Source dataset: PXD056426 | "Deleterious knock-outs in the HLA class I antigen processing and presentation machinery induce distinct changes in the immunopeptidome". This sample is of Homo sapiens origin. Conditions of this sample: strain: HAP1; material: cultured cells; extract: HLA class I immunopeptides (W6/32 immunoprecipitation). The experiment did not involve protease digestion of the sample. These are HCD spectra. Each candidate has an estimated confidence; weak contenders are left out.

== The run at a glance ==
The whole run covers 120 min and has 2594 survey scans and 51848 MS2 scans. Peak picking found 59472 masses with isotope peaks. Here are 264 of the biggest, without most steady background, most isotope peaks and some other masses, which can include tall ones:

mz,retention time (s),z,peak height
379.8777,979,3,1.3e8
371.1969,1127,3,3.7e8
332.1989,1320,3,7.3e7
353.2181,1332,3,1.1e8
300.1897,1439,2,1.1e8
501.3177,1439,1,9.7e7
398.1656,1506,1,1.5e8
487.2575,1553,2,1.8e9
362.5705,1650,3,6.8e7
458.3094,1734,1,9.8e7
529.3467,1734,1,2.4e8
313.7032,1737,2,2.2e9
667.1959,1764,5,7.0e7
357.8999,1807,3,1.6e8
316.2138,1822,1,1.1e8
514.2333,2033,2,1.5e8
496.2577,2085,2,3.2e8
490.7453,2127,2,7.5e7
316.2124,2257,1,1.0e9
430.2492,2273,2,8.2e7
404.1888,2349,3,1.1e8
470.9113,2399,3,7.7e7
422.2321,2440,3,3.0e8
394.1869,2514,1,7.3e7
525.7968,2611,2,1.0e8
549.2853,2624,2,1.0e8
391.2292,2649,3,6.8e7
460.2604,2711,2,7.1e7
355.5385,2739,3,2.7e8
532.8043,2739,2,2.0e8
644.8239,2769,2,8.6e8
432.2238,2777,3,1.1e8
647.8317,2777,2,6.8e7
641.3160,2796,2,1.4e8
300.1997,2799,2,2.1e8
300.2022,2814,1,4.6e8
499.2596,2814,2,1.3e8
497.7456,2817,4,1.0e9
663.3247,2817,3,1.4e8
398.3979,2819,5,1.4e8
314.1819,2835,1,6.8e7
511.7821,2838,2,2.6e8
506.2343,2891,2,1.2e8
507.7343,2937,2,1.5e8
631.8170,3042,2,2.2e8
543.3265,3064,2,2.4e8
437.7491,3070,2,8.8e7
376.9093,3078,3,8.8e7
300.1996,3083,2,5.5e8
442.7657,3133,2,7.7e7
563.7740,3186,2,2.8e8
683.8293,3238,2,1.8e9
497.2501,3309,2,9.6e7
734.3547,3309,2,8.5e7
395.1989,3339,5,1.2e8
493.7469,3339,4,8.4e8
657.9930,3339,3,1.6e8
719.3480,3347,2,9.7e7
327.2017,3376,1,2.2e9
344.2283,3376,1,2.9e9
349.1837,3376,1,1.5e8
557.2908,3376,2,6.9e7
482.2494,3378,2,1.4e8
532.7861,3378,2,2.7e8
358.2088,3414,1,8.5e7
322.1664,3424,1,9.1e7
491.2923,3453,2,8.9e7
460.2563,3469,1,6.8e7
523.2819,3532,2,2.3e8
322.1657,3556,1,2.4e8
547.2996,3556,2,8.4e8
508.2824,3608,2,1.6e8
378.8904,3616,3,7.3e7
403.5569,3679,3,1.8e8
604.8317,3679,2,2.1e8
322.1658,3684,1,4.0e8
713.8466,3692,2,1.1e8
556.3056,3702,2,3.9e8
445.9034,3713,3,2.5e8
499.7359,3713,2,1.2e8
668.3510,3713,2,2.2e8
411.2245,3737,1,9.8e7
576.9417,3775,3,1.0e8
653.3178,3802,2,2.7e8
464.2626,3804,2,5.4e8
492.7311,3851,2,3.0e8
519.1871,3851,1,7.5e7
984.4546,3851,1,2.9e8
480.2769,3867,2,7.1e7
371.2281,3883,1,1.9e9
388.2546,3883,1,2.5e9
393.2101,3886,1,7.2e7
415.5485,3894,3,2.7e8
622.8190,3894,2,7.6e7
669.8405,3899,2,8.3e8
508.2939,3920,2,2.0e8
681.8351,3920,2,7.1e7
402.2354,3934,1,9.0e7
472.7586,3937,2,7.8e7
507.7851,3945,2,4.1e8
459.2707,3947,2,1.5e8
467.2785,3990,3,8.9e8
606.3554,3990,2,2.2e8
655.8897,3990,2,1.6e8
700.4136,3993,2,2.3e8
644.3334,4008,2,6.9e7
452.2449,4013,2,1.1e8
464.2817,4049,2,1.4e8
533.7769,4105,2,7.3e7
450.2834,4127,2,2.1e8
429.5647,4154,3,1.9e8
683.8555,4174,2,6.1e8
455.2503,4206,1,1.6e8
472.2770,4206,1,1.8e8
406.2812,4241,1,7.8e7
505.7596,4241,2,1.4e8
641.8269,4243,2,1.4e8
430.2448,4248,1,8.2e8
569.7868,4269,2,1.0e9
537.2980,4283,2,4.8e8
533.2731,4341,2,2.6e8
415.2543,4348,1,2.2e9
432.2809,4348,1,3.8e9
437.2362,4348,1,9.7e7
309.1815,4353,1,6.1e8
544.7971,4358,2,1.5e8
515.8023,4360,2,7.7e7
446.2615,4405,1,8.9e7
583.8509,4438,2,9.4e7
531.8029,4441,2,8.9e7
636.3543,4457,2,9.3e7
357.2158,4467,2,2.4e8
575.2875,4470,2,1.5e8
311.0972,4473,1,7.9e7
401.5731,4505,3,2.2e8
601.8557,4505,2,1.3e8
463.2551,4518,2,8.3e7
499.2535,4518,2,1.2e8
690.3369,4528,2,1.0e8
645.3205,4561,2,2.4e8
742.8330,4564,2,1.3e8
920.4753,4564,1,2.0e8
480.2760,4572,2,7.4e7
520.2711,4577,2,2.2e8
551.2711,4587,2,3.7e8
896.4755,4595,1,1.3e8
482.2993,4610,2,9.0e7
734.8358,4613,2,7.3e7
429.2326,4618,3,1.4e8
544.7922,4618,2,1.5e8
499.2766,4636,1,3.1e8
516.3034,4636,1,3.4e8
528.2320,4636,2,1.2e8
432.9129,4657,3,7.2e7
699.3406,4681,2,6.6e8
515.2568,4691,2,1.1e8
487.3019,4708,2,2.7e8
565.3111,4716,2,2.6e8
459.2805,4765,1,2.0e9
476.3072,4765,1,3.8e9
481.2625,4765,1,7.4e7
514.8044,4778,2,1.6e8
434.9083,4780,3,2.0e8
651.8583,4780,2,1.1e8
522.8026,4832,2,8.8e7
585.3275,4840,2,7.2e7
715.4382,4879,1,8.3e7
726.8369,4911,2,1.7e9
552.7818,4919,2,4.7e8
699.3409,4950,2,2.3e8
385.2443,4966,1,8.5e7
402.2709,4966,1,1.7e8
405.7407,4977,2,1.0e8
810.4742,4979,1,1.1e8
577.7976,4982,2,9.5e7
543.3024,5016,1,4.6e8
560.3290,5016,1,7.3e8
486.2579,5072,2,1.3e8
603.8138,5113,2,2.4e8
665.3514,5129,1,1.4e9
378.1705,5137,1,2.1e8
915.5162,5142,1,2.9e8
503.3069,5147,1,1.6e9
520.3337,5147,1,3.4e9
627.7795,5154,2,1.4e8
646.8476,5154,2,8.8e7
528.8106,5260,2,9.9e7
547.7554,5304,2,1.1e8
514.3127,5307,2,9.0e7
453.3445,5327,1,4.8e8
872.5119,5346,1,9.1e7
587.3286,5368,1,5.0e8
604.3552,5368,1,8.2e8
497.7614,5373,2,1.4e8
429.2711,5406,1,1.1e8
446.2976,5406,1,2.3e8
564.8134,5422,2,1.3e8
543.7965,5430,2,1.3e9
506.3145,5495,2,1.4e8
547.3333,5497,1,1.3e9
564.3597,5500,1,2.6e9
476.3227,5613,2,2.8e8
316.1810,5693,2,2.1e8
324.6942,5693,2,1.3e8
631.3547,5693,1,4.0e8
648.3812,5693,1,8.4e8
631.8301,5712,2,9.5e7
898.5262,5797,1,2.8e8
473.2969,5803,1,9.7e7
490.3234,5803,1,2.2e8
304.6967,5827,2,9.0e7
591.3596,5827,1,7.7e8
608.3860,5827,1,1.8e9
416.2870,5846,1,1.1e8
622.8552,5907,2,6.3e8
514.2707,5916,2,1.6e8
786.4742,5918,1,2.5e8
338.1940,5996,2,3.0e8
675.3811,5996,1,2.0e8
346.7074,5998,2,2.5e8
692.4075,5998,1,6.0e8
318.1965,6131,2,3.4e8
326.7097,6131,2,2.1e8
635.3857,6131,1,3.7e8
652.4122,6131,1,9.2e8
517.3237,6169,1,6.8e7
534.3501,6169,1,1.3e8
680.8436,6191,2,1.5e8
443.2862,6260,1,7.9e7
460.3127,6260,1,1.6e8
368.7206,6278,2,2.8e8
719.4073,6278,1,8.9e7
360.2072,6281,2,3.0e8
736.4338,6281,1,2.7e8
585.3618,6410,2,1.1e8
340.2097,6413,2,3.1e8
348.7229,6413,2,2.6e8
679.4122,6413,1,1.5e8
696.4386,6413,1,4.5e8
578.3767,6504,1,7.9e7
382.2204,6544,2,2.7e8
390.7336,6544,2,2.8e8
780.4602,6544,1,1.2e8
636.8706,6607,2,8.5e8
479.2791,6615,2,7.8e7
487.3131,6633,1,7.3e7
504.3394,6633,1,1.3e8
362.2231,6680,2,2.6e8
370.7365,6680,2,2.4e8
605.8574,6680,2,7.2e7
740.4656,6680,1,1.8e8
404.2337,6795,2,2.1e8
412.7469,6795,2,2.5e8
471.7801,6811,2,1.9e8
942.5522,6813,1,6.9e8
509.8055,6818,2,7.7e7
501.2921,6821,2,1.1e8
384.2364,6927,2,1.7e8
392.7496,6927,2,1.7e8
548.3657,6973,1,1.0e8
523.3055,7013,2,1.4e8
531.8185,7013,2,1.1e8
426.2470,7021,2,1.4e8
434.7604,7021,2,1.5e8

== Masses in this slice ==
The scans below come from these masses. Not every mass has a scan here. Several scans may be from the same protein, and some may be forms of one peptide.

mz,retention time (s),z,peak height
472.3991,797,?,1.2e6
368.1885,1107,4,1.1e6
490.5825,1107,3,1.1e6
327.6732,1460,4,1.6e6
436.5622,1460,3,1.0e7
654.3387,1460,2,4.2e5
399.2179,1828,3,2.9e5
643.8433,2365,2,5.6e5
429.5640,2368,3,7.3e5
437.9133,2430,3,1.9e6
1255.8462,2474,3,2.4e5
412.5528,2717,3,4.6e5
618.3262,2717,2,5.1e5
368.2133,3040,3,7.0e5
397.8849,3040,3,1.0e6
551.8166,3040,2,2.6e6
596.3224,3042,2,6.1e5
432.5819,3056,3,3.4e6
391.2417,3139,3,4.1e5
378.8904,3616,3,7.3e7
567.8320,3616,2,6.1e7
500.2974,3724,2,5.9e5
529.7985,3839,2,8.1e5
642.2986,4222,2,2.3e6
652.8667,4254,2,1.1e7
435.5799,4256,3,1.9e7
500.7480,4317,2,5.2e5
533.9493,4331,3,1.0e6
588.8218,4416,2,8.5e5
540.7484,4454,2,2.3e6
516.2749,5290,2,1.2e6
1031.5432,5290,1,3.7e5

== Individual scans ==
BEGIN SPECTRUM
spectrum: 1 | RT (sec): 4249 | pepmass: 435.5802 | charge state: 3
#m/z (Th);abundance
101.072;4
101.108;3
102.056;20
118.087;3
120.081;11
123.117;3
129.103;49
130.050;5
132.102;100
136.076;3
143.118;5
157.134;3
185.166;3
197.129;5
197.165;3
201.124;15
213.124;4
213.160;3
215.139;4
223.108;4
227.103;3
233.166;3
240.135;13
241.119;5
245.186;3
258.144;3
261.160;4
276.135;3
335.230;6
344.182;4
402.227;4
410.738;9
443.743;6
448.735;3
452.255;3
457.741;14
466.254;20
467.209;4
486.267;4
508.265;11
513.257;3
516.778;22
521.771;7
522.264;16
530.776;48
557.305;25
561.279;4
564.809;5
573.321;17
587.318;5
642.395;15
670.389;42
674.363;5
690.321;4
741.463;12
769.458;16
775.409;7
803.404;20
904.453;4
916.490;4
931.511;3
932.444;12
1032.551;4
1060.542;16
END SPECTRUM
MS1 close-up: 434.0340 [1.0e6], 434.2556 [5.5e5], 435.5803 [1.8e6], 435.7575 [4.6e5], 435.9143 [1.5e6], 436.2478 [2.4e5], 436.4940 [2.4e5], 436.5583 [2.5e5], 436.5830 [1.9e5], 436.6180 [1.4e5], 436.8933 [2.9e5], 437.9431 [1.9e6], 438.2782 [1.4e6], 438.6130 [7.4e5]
Matches: {"KEIERFQEIL": 0.99}
Annotated peaks:
mz,ion
132.102,y1
245.186,y2
258.144,b2
402.227,b6++
466.254,b7++
1060.542,b8
530.776,b8++
587.318,b9++
916.490,y7-H2O
240.135,b2-H2O
241.119,b2-NH3
457.741,b7-NH3++
521.771,b8-H2O++
522.264,b8-NH3++
101.108,a1
1032.551,a8
561.279,internal ERFQ
101.072,Imm-Q
102.056,Imm-E
120.081,Imm-F

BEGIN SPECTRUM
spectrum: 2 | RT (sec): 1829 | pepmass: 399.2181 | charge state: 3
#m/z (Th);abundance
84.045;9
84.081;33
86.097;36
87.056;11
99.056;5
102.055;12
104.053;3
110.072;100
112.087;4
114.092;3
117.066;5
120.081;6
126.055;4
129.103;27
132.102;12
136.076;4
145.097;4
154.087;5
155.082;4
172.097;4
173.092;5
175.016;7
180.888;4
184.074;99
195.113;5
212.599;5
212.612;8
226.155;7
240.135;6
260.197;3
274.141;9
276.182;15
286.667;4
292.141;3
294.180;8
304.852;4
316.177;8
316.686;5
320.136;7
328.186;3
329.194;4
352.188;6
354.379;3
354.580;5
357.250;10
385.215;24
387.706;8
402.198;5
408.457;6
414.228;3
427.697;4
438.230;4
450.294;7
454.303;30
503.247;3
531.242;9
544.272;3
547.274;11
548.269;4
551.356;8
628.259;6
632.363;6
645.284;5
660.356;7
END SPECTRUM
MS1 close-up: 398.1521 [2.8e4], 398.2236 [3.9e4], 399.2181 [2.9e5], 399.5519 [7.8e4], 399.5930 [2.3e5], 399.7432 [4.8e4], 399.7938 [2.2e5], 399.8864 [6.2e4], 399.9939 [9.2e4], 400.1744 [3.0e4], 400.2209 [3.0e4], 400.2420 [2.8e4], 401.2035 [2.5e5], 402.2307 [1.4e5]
Matches: {"KESGENPPPKL": 0.99}
Annotated peaks:
mz,ion
132.102,y1
260.197,y2
357.250,y3
454.303,y4
551.356,y5
276.182,y5++
173.092,b3++
402.198,b4
531.242,b5
645.284,b6
114.092,y1-H2O
240.135,b2-H2O
628.259,b6-NH3
503.247,a5
84.045,Imm-E-H2O
84.081,Imm-K-NH3
86.097,Imm-L/I
87.056,Imm-N
102.055,Imm-E

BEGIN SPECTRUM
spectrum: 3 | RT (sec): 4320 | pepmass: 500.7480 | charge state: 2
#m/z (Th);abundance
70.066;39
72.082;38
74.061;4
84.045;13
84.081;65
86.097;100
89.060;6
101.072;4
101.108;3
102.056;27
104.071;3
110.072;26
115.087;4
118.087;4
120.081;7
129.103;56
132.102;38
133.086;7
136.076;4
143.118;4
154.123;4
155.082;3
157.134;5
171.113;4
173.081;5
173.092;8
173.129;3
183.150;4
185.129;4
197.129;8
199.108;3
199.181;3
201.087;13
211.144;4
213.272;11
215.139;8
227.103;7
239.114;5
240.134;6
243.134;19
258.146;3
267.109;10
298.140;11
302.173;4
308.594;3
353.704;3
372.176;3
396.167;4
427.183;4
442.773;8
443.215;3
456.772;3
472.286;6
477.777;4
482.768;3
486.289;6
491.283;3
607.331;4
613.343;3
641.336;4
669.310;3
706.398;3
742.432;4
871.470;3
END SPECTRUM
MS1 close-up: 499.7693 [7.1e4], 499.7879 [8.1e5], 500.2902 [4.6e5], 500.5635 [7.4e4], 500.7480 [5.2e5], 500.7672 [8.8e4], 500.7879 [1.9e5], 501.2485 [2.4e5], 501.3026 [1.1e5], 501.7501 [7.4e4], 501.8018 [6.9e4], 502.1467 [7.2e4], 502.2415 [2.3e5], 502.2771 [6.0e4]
Matches: {"LEEAPEAEL": 0.95}
Annotated peaks:
mz,ion
132.102,y1
243.134,b2
372.176,b3
443.215,b4
669.310,b6
215.139,a2
298.140,internal EAP
427.183,internal EEAP
70.066,Imm-P
84.045,Imm-E-H2O
86.097,Imm-L/I
102.056,Imm-E

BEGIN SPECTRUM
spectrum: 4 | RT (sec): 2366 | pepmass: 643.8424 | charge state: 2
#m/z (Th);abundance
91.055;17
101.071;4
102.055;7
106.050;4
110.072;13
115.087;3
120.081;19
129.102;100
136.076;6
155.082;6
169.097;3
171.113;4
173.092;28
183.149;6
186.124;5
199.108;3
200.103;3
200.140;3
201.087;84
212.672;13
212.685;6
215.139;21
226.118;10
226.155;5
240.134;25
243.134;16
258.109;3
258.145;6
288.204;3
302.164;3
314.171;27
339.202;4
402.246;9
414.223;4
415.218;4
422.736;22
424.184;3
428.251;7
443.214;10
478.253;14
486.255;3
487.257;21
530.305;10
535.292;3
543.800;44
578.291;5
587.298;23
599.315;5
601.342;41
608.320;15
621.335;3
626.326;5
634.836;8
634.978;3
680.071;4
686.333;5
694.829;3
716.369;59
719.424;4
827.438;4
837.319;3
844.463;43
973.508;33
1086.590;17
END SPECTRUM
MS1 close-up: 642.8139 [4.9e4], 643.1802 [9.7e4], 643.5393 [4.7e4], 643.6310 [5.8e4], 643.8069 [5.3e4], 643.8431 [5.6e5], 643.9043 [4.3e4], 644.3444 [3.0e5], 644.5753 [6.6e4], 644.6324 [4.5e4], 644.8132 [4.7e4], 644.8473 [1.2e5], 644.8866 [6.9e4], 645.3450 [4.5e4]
Matches: {"AELEKDAQNRL": 0.99}
Annotated peaks:
mz,ion
288.204,y2
402.246,y3
530.305,y4
601.342,y5
716.369,y6
844.463,y7
422.736,y7++
973.508,y8
487.257,y8++
1086.590,y9
543.800,y9++
608.320,y10++
201.087,b2
314.171,b3
443.214,b4
686.333,b6
578.291,b10++
827.438,y7-NH3
414.223,y7-NH3++
478.253,y8-H2O++
599.315,y10-H2O++
173.092,a2
415.218,a4
634.836,prec-H2O++
200.103,internal AQ
215.139,internal EL-CO
240.134,internal EK-H2O
243.134,internal EL
258.145,internal EK
486.255,internal LEKD
101.071,Imm-Q
102.055,Imm-E

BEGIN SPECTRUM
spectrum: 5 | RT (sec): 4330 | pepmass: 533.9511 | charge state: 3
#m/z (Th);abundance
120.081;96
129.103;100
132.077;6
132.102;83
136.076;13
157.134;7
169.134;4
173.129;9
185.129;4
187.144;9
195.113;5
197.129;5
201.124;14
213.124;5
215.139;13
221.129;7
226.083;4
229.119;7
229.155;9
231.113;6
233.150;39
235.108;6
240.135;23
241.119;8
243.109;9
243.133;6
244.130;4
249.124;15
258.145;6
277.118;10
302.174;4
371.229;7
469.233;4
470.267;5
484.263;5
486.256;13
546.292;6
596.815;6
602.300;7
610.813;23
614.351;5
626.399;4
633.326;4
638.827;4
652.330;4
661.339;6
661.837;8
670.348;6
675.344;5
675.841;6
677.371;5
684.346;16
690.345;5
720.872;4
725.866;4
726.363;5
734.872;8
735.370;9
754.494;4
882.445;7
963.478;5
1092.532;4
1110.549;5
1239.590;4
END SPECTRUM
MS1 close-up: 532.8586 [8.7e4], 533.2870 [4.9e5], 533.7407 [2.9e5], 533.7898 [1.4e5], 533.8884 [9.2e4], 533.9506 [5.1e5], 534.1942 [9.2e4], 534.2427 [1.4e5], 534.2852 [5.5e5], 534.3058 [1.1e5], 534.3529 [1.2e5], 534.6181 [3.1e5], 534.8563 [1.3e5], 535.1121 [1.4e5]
Matches: {"KEIDKKSDFEFTL": 0.99}
Annotated peaks:
mz,ion
132.102,y1
233.150,y2
258.145,b2
371.229,b3
486.256,b4
614.351,b5
546.292,b9++
610.813,b10++
684.346,b11++
734.872,b12++
215.139,y2-H2O
240.135,b2-H2O
241.119,b2-NH3
469.233,b4-NH3
602.300,b10-NH3++
675.344,b11-H2O++
725.866,b12-H2O++
726.363,b12-NH3++
201.124,internal ID-CO
221.129,internal FT-CO
229.119,internal ID
231.113,internal FT-H2O
243.133,internal EI
244.130,internal DK
249.124,internal FT
277.118,internal FE
120.081,Imm-F
675.841,b11-H2O++ 13C
735.370,b12++ 13C

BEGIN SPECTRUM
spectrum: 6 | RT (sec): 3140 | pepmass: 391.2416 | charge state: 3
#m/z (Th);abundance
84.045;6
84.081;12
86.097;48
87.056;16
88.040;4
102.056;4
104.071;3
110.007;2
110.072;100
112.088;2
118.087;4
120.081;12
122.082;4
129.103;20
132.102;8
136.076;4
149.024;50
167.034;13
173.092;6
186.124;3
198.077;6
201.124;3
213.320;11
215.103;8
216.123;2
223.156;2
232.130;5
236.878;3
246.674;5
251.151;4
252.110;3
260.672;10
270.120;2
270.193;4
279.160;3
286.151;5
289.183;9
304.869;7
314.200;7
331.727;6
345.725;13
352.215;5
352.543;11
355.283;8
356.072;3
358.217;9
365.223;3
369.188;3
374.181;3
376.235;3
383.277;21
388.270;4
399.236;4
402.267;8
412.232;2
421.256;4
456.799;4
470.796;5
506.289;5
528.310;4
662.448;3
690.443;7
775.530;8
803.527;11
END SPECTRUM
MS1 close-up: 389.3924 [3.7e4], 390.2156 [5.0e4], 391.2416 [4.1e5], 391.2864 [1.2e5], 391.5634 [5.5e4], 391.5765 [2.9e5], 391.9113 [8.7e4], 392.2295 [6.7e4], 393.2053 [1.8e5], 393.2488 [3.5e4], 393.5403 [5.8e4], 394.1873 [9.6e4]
Matches: {"RLLHGLIHNV": 0.99}
Annotated peaks:
mz,ion
118.087,y1
232.130,y2
369.188,y3
270.193,b2
383.277,b3
260.672,b4++
289.183,b5++
690.443,b6
345.725,b6++
803.527,b7
402.267,b7++
470.796,b8++
215.103,y2-NH3
355.283,a3
662.448,a6
775.530,a7
223.156,internal LH-CO
251.151,internal LH
252.110,internal HN
421.256,internal LLHG
86.097,Imm-L/I
87.056,Imm-N
110.072,Imm-H
112.088,Imm-R-NH3

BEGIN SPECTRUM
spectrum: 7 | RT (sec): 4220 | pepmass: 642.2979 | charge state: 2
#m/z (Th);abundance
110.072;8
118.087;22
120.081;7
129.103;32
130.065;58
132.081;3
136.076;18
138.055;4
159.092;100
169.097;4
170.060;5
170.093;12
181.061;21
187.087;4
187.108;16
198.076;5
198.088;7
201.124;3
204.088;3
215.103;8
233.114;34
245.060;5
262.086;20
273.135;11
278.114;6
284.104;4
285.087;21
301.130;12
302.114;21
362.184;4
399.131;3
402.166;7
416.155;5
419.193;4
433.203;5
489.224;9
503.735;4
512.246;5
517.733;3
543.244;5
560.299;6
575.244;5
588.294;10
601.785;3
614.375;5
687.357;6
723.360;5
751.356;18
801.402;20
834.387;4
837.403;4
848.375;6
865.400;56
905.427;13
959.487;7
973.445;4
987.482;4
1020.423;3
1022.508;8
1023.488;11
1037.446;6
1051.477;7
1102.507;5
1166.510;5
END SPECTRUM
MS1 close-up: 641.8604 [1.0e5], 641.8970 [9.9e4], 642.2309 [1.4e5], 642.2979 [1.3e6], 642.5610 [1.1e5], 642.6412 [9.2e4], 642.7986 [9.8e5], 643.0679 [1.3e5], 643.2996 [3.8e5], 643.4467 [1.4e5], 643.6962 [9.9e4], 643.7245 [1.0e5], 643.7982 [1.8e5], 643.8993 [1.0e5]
Matches: {"NM[Oxidation]ARVYNWDV": 0.99}
Annotated peaks:
mz,ion
118.087,y1
233.114,y2
419.193,y3
1022.508,y8
262.086,b2
489.224,b4
588.294,b5
751.356,b6
865.400,b7
433.203,b7++
1051.477,b8
1166.510,b9
215.103,y2-H2O
198.088,b2-CH4SO
245.060,b2-NH3
687.357,b6-CH4SO
801.402,b7-CH4SO
848.375,b7-NH3
987.482,b8-CH4SO
517.733,b8-NH3++
1102.507,b9-CH4SO
575.244,b9-NH3++
560.299,a5
723.360,a6
837.403,a7
1023.488,a8
273.135,internal NW-CO
278.114,internal YN
301.130,internal NW
302.114,internal WD
416.155,internal NWD
136.076,Imm-Y
159.092,Imm-W

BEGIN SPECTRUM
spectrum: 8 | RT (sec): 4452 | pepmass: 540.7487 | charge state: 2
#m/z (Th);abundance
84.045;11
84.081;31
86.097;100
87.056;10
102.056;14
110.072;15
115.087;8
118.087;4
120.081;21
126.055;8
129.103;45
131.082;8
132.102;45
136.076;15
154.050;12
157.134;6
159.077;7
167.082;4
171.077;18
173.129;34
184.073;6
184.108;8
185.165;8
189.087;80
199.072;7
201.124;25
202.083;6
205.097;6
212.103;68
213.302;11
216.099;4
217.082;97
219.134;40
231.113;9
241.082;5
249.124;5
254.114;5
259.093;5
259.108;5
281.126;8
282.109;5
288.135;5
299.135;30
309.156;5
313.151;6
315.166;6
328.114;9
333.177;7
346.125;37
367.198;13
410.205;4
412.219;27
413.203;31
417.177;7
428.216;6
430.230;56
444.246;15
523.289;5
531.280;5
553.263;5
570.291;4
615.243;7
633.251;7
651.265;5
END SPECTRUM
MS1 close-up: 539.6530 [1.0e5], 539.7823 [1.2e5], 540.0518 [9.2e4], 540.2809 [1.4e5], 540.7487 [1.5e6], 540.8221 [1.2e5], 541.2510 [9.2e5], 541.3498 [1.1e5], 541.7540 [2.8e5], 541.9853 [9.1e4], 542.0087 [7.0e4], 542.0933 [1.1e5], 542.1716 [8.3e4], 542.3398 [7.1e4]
Matches: {"SEEFGTPNSL": 0.99}
Annotated peaks:
mz,ion
132.102,y1
219.134,y2
333.177,y3
430.230,y4
531.280,y5
217.082,b2
346.125,b3
651.265,b6
201.124,y2-H2O
315.166,y3-H2O
412.219,y4-H2O
413.203,y4-NH3
570.291,y6-H2O
199.072,b2-H2O
328.114,b3-H2O
633.251,b6-H2O
189.087,a2
131.082,internal GT-CO
159.077,internal GT
184.073,internal NS-H2O
184.108,internal PN-CO
202.083,internal NS
205.097,internal FG
212.103,internal PN
241.082,internal EE-H2O
259.093,internal EE
281.126,internal PNS-H2O
299.135,internal PNS
313.151,internal TPN
84.045,Imm-E-H2O
86.097,Imm-L/I
87.056,Imm-N
102.056,Imm-E
120.081,Imm-F

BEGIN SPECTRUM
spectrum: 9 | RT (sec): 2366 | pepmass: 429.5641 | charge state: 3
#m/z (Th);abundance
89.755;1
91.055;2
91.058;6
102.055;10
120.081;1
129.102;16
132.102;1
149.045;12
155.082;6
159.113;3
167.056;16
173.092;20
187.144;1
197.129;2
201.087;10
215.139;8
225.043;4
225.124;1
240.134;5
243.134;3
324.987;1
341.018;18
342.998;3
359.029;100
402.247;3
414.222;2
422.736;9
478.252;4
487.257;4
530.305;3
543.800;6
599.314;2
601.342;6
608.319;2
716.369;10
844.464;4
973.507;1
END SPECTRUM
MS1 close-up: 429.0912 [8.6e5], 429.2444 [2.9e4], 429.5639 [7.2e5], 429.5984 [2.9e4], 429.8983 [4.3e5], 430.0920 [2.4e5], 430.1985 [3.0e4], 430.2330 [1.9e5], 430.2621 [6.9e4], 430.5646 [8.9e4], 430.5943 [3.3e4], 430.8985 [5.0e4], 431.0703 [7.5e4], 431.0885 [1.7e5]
The same neutral mass as scan 4, at another charge and at about the same time. Recurring here: scan 4's y5, y6, y7, y7++, y8, y8++, y9++ and y10++.
Matches: {"AELEKDAQNRL": 0.99}
Annotated peaks:
mz,ion
132.102,y1
402.247,y3
530.305,y4
601.342,y5
716.369,y6
844.464,y7
422.736,y7++
973.507,y8
487.257,y8++
543.800,y9++
608.319,y10++
201.087,b2
414.222,y7-NH3++
478.252,y8-H2O++
599.314,y10-H2O++
173.092,a2
102.055,Imm-E

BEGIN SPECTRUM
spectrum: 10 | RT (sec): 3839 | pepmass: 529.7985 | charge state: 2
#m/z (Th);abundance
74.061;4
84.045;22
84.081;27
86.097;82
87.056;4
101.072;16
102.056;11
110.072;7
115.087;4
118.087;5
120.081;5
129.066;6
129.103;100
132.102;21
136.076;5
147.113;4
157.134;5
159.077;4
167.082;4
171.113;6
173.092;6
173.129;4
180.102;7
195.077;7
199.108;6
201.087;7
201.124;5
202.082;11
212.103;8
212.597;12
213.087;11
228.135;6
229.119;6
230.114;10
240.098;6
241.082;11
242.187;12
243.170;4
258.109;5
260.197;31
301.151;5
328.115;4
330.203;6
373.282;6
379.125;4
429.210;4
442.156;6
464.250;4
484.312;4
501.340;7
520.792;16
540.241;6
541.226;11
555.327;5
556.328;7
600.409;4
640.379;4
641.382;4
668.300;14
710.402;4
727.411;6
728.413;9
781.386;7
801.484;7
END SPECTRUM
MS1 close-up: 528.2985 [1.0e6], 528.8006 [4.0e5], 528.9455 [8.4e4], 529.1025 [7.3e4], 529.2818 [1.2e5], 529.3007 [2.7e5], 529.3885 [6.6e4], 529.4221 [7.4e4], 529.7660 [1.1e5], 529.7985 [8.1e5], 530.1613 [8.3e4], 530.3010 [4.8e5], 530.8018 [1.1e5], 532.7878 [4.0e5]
Matches: {"QESNVQLKL": 0.99}
Annotated peaks:
mz,ion
132.102,y1
260.197,y2
373.282,y3
501.340,y4
600.409,y5
801.484,y7
258.109,b2
464.250,b8++
242.187,y2-H2O
243.170,y2-NH3
484.312,y4-NH3
240.098,b2-H2O
241.082,b2-NH3
328.115,b3-NH3
442.156,b4-NH3
540.241,b5-H2O
541.226,b5-NH3
668.300,b6-H2O
781.386,b7-H2O
101.072,a1
230.114,a2
520.792,prec-H2O++
202.082,internal SN
228.135,internal VQ
301.151,internal SNV
429.210,internal SNVQ
84.045,Imm-E-H2O
84.081,Imm-K-NH3
86.097,Imm-L/I
87.056,Imm-N
102.056,Imm-E

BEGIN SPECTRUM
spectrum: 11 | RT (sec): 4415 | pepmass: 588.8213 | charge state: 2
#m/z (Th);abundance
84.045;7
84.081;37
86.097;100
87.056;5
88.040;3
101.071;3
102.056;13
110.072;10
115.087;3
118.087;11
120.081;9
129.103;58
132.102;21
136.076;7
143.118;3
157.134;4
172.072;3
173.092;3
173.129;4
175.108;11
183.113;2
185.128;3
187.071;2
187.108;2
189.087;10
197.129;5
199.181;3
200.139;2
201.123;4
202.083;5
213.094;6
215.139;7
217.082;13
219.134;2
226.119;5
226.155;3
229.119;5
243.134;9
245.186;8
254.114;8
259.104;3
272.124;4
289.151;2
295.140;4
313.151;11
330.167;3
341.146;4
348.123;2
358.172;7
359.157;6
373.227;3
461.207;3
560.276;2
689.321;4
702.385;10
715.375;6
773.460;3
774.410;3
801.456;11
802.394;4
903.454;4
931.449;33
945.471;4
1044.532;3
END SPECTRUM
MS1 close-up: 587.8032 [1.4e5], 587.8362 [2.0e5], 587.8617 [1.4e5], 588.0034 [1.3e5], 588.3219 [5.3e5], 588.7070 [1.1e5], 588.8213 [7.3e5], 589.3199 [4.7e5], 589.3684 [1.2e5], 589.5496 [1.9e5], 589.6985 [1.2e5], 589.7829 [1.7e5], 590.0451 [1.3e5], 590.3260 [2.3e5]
Matches: {"KIMSELVSNGV": 0.60, "KLMSELVSNGV": 0.40}
The I/L forms fit the peaks equally well.
Annotated peaks, taking the likeliest candidate:
mz,ion
118.087,y1
175.108,y2
289.151,y3
373.227,b3
702.385,b6
801.456,b7
272.124,y3-NH3
358.172,y4-H2O
359.157,y4-NH3
773.460,a7
259.104,internal SNG
330.167,internal SEL
348.123,internal MSE
461.207,internal IMSE
84.045,Imm-E-H2O
84.081,Imm-K-NH3
86.097,Imm-L/I
87.056,Imm-N
102.056,Imm-E

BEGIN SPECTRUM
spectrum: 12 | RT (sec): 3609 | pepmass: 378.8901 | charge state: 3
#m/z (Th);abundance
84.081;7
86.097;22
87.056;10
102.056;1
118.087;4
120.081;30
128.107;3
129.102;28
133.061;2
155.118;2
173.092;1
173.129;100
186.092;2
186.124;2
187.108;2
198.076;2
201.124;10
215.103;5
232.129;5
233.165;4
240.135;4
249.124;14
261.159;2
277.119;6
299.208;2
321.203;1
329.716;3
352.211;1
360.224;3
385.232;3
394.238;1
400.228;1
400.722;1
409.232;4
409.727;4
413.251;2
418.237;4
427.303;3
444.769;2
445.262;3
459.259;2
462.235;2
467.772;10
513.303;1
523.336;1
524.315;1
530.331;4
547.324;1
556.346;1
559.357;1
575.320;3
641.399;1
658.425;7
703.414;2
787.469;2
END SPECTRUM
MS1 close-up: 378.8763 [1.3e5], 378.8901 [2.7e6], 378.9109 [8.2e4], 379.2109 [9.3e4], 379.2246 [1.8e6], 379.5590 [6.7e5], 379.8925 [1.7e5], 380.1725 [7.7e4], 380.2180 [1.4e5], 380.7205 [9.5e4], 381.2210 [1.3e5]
Matches: {"SLFEKGLKNV": 0.99}
Annotated peaks:
mz,ion
118.087,y1
232.129,y2
360.224,y3
530.331,y5
658.425,y6
329.716,y6++
787.469,y7
394.238,y7++
467.772,y8++
524.315,y9++
201.124,b2
215.103,y2-NH3
513.303,y5-NH3
641.399,y6-NH3
321.203,y6-NH3++
385.232,y7-H2O++
459.259,y8-NH3++
173.129,a2
186.124,internal KG
233.165,internal LF-CO
249.124,internal FE-CO
261.159,internal LF
277.119,internal FE
299.208,internal KGL
413.251,internal GLKN
427.303,internal KGLK
462.235,internal FEKG
84.081,Imm-K-NH3
86.097,Imm-L/I
87.056,Imm-N
102.056,Imm-E
120.081,Imm-F

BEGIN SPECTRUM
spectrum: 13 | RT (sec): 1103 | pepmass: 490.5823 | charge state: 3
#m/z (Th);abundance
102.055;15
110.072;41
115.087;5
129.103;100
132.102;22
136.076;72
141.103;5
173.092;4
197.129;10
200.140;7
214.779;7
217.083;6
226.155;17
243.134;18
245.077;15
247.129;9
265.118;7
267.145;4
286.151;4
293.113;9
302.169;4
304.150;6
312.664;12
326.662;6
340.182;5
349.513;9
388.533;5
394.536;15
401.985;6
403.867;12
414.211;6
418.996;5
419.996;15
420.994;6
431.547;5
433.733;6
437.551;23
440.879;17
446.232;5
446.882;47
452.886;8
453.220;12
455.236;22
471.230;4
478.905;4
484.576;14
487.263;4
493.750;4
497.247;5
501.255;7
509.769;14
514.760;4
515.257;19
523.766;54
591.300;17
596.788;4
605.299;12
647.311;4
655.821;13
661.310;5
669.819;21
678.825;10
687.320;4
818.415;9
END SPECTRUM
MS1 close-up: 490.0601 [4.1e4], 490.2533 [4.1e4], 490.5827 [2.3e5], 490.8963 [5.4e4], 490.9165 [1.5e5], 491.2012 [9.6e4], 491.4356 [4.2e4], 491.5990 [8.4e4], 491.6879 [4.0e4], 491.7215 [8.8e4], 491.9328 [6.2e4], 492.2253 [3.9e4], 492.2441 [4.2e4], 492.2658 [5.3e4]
Matches: {"REQTHTRHYEL": 0.99}
Annotated peaks:
mz,ion
132.102,y1
818.415,y6
286.151,b2
414.211,b3
515.257,b4
326.662,b5++
455.236,b7++
523.766,b8++
605.299,b9++
669.819,b10++
243.134,y2-H2O
497.247,b4-H2O
446.232,b7-H2O++
514.760,b8-H2O++
596.788,b9-NH3++
661.310,b10-NH3++
487.263,a4
484.576,prec-H2O+++
102.055,Imm-E
110.072,Imm-H
136.076,Imm-Y

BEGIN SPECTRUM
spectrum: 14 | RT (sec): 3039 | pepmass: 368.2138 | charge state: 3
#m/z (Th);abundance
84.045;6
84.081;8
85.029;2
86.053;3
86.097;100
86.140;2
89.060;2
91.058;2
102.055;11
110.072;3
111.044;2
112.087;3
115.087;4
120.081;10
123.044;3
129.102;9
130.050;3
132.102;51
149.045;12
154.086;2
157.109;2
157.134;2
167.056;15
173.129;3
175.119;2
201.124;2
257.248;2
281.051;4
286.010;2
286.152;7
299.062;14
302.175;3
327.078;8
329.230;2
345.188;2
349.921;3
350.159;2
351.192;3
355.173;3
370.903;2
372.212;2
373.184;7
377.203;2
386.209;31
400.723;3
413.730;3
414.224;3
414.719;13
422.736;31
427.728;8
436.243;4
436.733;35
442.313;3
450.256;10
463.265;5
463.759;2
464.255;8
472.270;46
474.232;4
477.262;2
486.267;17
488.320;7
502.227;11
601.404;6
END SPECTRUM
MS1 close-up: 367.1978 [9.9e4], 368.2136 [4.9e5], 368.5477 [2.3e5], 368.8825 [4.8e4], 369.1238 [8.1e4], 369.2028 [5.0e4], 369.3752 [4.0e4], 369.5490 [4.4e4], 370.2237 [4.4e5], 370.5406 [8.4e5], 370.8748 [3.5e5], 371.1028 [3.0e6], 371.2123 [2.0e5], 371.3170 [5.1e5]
Matches: {"RESELRTVL": 0.99}
Annotated peaks:
mz,ion
132.102,y1
488.320,y4
601.404,y5
286.152,b2
373.184,b3
502.227,b4
386.209,b6++
436.733,b7++
486.267,b8++
355.173,b3-H2O
377.203,b6-H2O++
427.728,b7-H2O++
477.262,b8-H2O++
345.188,a3
474.232,a4
173.129,internal TV-CO
201.124,internal TV
84.045,Imm-E-H2O
86.097,Imm-L/I
102.055,Imm-E
112.087,Imm-R-NH3

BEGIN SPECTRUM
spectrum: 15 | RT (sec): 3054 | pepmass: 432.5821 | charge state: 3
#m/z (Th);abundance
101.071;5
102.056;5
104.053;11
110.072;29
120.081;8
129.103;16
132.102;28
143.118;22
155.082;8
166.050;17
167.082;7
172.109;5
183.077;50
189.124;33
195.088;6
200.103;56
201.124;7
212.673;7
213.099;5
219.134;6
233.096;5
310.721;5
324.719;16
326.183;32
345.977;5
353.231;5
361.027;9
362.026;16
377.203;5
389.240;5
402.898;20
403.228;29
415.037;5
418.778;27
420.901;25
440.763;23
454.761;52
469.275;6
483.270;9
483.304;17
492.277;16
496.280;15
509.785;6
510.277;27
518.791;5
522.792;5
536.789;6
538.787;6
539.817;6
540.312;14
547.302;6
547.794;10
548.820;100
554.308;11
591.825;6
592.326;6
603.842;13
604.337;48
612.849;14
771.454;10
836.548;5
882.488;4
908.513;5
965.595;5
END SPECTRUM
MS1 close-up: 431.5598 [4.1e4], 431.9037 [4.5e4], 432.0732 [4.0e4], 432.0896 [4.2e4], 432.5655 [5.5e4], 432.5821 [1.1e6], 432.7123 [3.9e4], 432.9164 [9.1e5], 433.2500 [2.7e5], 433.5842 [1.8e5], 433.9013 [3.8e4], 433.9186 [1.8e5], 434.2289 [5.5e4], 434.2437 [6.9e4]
Matches: {"AQMEKRLLHGL": 0.99}
Annotated peaks:
mz,ion
132.102,y1
189.124,y2
326.183,y3
836.548,y7
418.778,y7++
965.595,y8
483.304,y8++
548.820,y9++
612.849,y10++
200.103,b2
554.308,b9++
539.817,y9-H2O++
603.842,y10-H2O++
604.337,y10-NH3++
183.077,b2-NH3
172.109,a2
195.088,internal HG
101.071,Imm-Q
102.056,Imm-E
104.053,Imm-M
110.072,Imm-H

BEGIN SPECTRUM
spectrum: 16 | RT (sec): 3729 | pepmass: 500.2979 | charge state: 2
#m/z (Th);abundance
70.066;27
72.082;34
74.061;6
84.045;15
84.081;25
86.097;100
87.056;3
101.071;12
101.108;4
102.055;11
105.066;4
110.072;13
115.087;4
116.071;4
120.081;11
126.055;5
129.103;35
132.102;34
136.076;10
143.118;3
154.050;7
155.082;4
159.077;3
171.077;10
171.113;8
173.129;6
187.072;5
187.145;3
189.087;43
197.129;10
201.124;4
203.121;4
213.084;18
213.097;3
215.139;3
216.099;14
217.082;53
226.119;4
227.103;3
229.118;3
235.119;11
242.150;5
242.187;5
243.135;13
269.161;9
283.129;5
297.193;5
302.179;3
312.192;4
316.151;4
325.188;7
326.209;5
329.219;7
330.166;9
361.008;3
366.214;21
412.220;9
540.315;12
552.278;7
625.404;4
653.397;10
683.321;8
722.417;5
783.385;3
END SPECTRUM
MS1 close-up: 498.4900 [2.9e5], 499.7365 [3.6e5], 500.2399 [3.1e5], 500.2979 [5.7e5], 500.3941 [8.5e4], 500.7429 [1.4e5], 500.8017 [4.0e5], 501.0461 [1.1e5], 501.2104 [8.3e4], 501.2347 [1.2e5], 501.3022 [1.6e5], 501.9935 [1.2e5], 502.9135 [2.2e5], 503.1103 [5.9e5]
Matches: {"KISPGGISQI": 0.95}
Annotated peaks:
mz,ion
132.102,y1
242.187,b2
329.219,b3
242.150,b5++
540.315,b6
653.397,b7
243.135,y2-NH3
330.166,y3-NH3
312.192,b3-NH3
722.417,b8-H2O
101.108,a1
625.404,a7
325.188,internal PGGI
412.220,internal PGGIS
70.066,Imm-P
84.045,Imm-Q-NH3
84.081,Imm-K-NH3
86.097,Imm-L/I
101.071,Imm-Q
Probably mixed in: SEVMGEPHL, charge 2, m/z 499.74; its peaks: b2 217.082, y2 269.161, b3 316.151, y3 366.214, y5 552.278, y6 683.321

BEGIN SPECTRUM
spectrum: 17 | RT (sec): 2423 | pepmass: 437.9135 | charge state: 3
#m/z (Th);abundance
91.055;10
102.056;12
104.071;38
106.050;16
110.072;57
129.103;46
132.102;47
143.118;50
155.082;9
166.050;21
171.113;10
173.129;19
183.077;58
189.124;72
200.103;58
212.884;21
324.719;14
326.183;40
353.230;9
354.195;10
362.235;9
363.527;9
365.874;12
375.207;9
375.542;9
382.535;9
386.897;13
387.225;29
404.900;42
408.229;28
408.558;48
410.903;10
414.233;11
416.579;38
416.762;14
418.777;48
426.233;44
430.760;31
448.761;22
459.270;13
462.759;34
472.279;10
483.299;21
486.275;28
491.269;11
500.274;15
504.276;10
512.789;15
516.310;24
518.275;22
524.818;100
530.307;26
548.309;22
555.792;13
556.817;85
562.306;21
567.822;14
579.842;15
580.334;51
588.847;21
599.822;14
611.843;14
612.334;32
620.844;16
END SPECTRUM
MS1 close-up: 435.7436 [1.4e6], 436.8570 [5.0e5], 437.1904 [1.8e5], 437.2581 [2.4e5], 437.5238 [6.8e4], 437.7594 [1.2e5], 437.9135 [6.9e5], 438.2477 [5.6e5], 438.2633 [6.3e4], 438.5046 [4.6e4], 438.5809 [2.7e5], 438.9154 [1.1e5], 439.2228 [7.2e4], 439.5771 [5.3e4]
Relative to scan 15, this peptide measures about 15.99 Da heavier. The peaks in common include that scan's b2, y1, y2, y3, y7++ and y8++. Moved by the same mass, divided by the ion's charge: that scan's b9++ to 562.306, y9++ to 556.817, y10++ to 620.844.
Matches: {"AQM[Oxidation]EKRLLHGL": 0.99}
Annotated peaks:
mz,ion
132.102,y1
189.124,y2
326.183,y3
418.777,y7++
483.299,y8++
556.817,y9++
620.844,y10++
414.233,y10+++
200.103,b2
562.306,b9++
171.113,y2-H2O
524.818,y9-CH4SO++
588.847,y10-CH4SO++
611.843,y10-H2O++
612.334,y10-NH3++
183.077,b2-NH3
416.579,prec-CH4SO+++
102.056,Imm-E
110.072,Imm-H

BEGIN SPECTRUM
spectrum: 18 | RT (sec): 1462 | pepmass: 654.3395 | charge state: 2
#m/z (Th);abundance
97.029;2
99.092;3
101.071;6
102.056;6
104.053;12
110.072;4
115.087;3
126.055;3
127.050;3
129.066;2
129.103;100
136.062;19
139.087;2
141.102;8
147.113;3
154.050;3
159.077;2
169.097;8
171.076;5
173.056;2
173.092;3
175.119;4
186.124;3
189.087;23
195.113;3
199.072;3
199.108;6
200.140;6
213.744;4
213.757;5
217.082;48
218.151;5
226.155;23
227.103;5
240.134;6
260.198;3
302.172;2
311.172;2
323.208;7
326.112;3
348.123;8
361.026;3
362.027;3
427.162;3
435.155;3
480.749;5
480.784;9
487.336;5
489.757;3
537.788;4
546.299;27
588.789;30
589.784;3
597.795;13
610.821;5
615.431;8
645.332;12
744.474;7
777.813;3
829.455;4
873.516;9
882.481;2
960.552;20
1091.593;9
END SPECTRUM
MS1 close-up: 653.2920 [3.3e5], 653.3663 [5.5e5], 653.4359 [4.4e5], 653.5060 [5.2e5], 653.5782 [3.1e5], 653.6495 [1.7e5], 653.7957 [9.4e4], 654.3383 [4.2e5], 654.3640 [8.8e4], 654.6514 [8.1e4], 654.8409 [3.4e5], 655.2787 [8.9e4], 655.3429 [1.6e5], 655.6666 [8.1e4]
Matches: {"SEMSEEKRAKL": 0.99}
Annotated peaks:
mz,ion
260.198,y2
487.336,y4
615.431,y5
744.474,y6
873.516,y7
960.552,y8
1091.593,y9
546.299,y9++
610.821,y10++
217.082,b2
348.123,b3
435.155,b4
588.789,b10++
537.788,y9-NH3++
199.072,b2-H2O
189.087,a2
645.332,prec-H2O++
200.140,internal AK
102.056,Imm-E
104.053,Imm-M

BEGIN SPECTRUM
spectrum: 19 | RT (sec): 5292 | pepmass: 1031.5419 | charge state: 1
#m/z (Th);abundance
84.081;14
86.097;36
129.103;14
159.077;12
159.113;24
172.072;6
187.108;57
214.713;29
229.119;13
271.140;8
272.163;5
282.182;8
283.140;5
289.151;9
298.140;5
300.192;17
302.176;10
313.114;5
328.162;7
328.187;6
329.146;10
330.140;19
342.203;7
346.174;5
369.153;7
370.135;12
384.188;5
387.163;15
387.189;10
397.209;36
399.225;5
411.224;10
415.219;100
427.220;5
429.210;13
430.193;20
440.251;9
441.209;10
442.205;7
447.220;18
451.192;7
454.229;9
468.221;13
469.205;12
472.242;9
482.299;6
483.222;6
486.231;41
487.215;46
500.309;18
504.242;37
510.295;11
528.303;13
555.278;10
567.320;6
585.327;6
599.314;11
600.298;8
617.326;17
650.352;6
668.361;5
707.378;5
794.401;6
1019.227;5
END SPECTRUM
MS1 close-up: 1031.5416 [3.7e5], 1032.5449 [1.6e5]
Matches: {"SVLDIGTGNGV": 0.99}
Annotated peaks:
mz,ion
289.151,y3
346.174,y4
447.220,y5
504.242,y6
617.326,y7
187.108,b2
300.192,b3
415.219,b4
528.303,b5
585.327,b6
271.140,y3-H2O
328.162,y4-H2O
429.210,y5-H2O
430.193,y5-NH3
486.231,y6-H2O
487.215,y6-NH3
599.314,y7-H2O
600.298,y7-NH3
510.295,b5-H2O
567.320,b6-H2O
668.361,b7-H2O
159.113,a2
500.309,a5
159.077,internal GT
172.072,internal GN
229.119,internal LD
272.163,internal IGT
328.187,internal VLD
330.140,internal GTGN
342.203,internal LDI
387.189,internal DIGT
399.225,internal LDIG
86.097,Imm-L/I

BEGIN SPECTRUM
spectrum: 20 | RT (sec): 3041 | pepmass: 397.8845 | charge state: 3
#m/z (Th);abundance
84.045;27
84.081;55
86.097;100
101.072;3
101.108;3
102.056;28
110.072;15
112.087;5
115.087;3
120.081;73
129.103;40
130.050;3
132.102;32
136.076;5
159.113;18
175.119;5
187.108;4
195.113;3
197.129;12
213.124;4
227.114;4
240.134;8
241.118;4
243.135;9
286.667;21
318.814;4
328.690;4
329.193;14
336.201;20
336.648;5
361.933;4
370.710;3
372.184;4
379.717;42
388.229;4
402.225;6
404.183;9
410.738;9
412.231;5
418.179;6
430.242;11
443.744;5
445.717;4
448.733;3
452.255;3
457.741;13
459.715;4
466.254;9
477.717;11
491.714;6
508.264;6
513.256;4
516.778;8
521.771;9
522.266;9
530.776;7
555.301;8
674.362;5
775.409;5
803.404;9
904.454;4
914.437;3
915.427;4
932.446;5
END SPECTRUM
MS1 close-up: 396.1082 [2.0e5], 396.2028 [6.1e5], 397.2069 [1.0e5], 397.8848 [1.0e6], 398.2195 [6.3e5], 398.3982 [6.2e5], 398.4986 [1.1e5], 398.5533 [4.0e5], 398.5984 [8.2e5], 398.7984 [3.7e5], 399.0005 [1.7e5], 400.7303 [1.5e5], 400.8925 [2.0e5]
Relative to scan 1, this peptide measures about 113.09 Da lighter. Recurring here: that scan's b6++, b7++, b8++ and y1.
Matches: {"KEIERFQEI": 0.98}
Annotated peaks:
mz,ion
132.102,y1
328.690,b5++
402.225,b6++
466.254,b7++
530.776,b8++
243.135,y2-H2O
674.362,y5-H2O
803.404,y6-H2O
240.134,b2-H2O
241.118,b2-NH3
457.741,b7-NH3++
521.771,b8-H2O++
522.266,b8-NH3++
101.108,a1
84.045,Imm-E-H2O
84.081,Imm-K-NH3
86.097,Imm-L/I
101.072,Imm-Q
102.056,Imm-E
112.087,Imm-R-NH3
120.081,Imm-F

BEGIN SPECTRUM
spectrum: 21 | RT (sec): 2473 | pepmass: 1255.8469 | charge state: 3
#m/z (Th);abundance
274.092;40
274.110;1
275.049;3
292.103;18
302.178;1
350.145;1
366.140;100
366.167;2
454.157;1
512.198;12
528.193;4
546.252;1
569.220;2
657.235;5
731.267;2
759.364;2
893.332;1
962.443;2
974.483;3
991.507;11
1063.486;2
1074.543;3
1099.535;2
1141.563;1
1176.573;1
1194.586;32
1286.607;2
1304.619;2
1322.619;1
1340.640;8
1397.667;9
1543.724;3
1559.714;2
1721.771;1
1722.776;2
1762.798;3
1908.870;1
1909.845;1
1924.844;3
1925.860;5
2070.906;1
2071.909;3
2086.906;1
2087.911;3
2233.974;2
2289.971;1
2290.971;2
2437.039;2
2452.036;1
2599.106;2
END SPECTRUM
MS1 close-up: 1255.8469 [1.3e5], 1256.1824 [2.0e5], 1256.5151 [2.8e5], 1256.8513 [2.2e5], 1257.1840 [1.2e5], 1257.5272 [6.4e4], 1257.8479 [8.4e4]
Matches: none found

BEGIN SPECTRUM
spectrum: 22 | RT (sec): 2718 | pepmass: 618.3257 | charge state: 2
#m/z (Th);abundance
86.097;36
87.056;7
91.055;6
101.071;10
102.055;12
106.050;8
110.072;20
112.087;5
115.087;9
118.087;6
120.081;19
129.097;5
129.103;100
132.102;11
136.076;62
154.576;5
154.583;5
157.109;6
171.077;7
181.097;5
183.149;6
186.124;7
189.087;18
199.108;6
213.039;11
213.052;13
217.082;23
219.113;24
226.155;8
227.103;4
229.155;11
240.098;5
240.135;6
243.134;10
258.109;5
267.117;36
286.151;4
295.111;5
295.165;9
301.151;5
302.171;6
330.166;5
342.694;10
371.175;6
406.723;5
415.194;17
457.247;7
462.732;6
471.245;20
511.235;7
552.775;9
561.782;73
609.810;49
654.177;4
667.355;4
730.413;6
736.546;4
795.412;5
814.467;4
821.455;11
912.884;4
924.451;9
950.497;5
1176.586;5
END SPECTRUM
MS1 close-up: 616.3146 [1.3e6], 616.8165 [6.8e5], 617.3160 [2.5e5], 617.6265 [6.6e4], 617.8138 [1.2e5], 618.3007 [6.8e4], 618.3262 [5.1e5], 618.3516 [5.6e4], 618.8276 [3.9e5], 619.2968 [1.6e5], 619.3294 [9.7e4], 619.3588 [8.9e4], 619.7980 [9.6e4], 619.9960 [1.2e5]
Matches: {"REEIRQEYL": 0.99}
Annotated peaks:
mz,ion
132.102,y1
295.165,y2
821.455,y6
950.497,y7
286.151,b2
415.194,b3
342.694,b5++
406.723,b6++
471.245,b7++
552.775,b8++
667.355,b5-NH3
795.412,b6-NH3
924.451,b7-NH3
462.732,b7-NH3++
609.810,prec-NH3++
86.097,Imm-L/I
101.071,Imm-Q
102.055,Imm-E
112.087,Imm-R-NH3
136.076,Imm-Y

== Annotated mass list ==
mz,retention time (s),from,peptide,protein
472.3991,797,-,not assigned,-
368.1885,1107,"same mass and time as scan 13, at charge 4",REQTHTRHYEL,SEPTIN11 (or a close relative)
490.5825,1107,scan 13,REQTHTRHYEL,SEPTIN11 (or a close relative)
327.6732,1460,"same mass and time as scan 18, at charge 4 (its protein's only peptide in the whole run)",SEMSEEKRAKL,U2SURP (rests on one peptide)
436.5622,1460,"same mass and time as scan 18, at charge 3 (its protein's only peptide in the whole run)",SEMSEEKRAKL,U2SURP (rests on one peptide)
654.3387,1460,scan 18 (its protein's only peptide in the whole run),SEMSEEKRAKL,U2SURP (rests on one peptide)
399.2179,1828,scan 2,KESGENPPPKL,KIF4A
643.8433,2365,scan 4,AELEKDAQNRL,QRICH1
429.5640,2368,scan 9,AELEKDAQNRL,QRICH1
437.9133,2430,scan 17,AQM[Oxidation]EKRLLHGL,FBXL5
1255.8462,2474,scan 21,not assigned,-
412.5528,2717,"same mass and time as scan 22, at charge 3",REEIRQEYL,KIF18A
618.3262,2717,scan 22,REEIRQEYL,KIF18A
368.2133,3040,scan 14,RESELRTVL,MMS22L
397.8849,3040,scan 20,KEIERFQEI,KIF18A
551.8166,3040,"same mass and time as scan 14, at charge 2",RESELRTVL,MMS22L
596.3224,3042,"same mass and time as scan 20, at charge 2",KEIERFQEI,KIF18A
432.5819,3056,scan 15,AQMEKRLLHGL,FBXL5
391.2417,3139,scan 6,RLLHGLIHNV,FBXL5
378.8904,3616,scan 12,SLFEKGLKNV,FBXL5
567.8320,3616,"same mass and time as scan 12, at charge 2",SLFEKGLKNV,FBXL5
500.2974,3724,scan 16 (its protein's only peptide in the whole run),KISPGGISQI,PRIM2 (rests on one peptide)
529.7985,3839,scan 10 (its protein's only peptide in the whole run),QESNVQLKL,SEPTIN10 (or a close relative) (rests on one peptide)
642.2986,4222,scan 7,NM[Oxidation]ARVYNWDV,VBP1
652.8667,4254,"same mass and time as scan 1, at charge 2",KEIERFQEIL,KIF18A
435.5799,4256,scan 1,KEIERFQEIL,KIF18A
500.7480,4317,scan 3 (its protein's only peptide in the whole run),LEEAPEAEL,HES6 (rests on one peptide)
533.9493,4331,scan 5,KEIDKKSDFEFTL,KIF4A (or a close relative)
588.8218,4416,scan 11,KIMSELVSNGV (I or L uncertain),SEPTIN11 (or a close relative)
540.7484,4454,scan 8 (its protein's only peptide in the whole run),SEEFGTPNSL,BTBD7 (rests on one peptide)
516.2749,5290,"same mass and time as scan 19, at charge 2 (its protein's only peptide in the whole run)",SVLDIGTGNGV,EEF1AKMT2 (rests on one peptide)
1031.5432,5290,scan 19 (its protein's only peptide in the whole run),SVLDIGTGNGV,EEF1AKMT2 (rests on one peptide)

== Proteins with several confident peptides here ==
- Scans 1, 20 and 22: 3 peptides of Kinesin-like protein KIF18A (KIF18A, Q8NI77). These scans cover residues 417-426 and 433-441 of its 898 residues.
- Scans 2 and 5: 2 peptides of Chromosome-associated kinesin KIF4A (KIF4A, O95239). These scans cover residues 124-136 and 785-795 of its 1232 residues. 1 of the peptides could also come from a close relative.
- Scans 6, 12, 15 and 17: 3 peptides of F-box/LRR-repeat protein 5 (FBXL5, Q9UKA1). These scans cover residues 90-99 and 310-324 of its 691 residues.
- Scans 11 and 13: 2 peptides of Septin-11 (SEPTIN11, Q9NVA2). These scans cover residues 199-209 and 286-296 of its 429 residues. Each could also come from a close relative.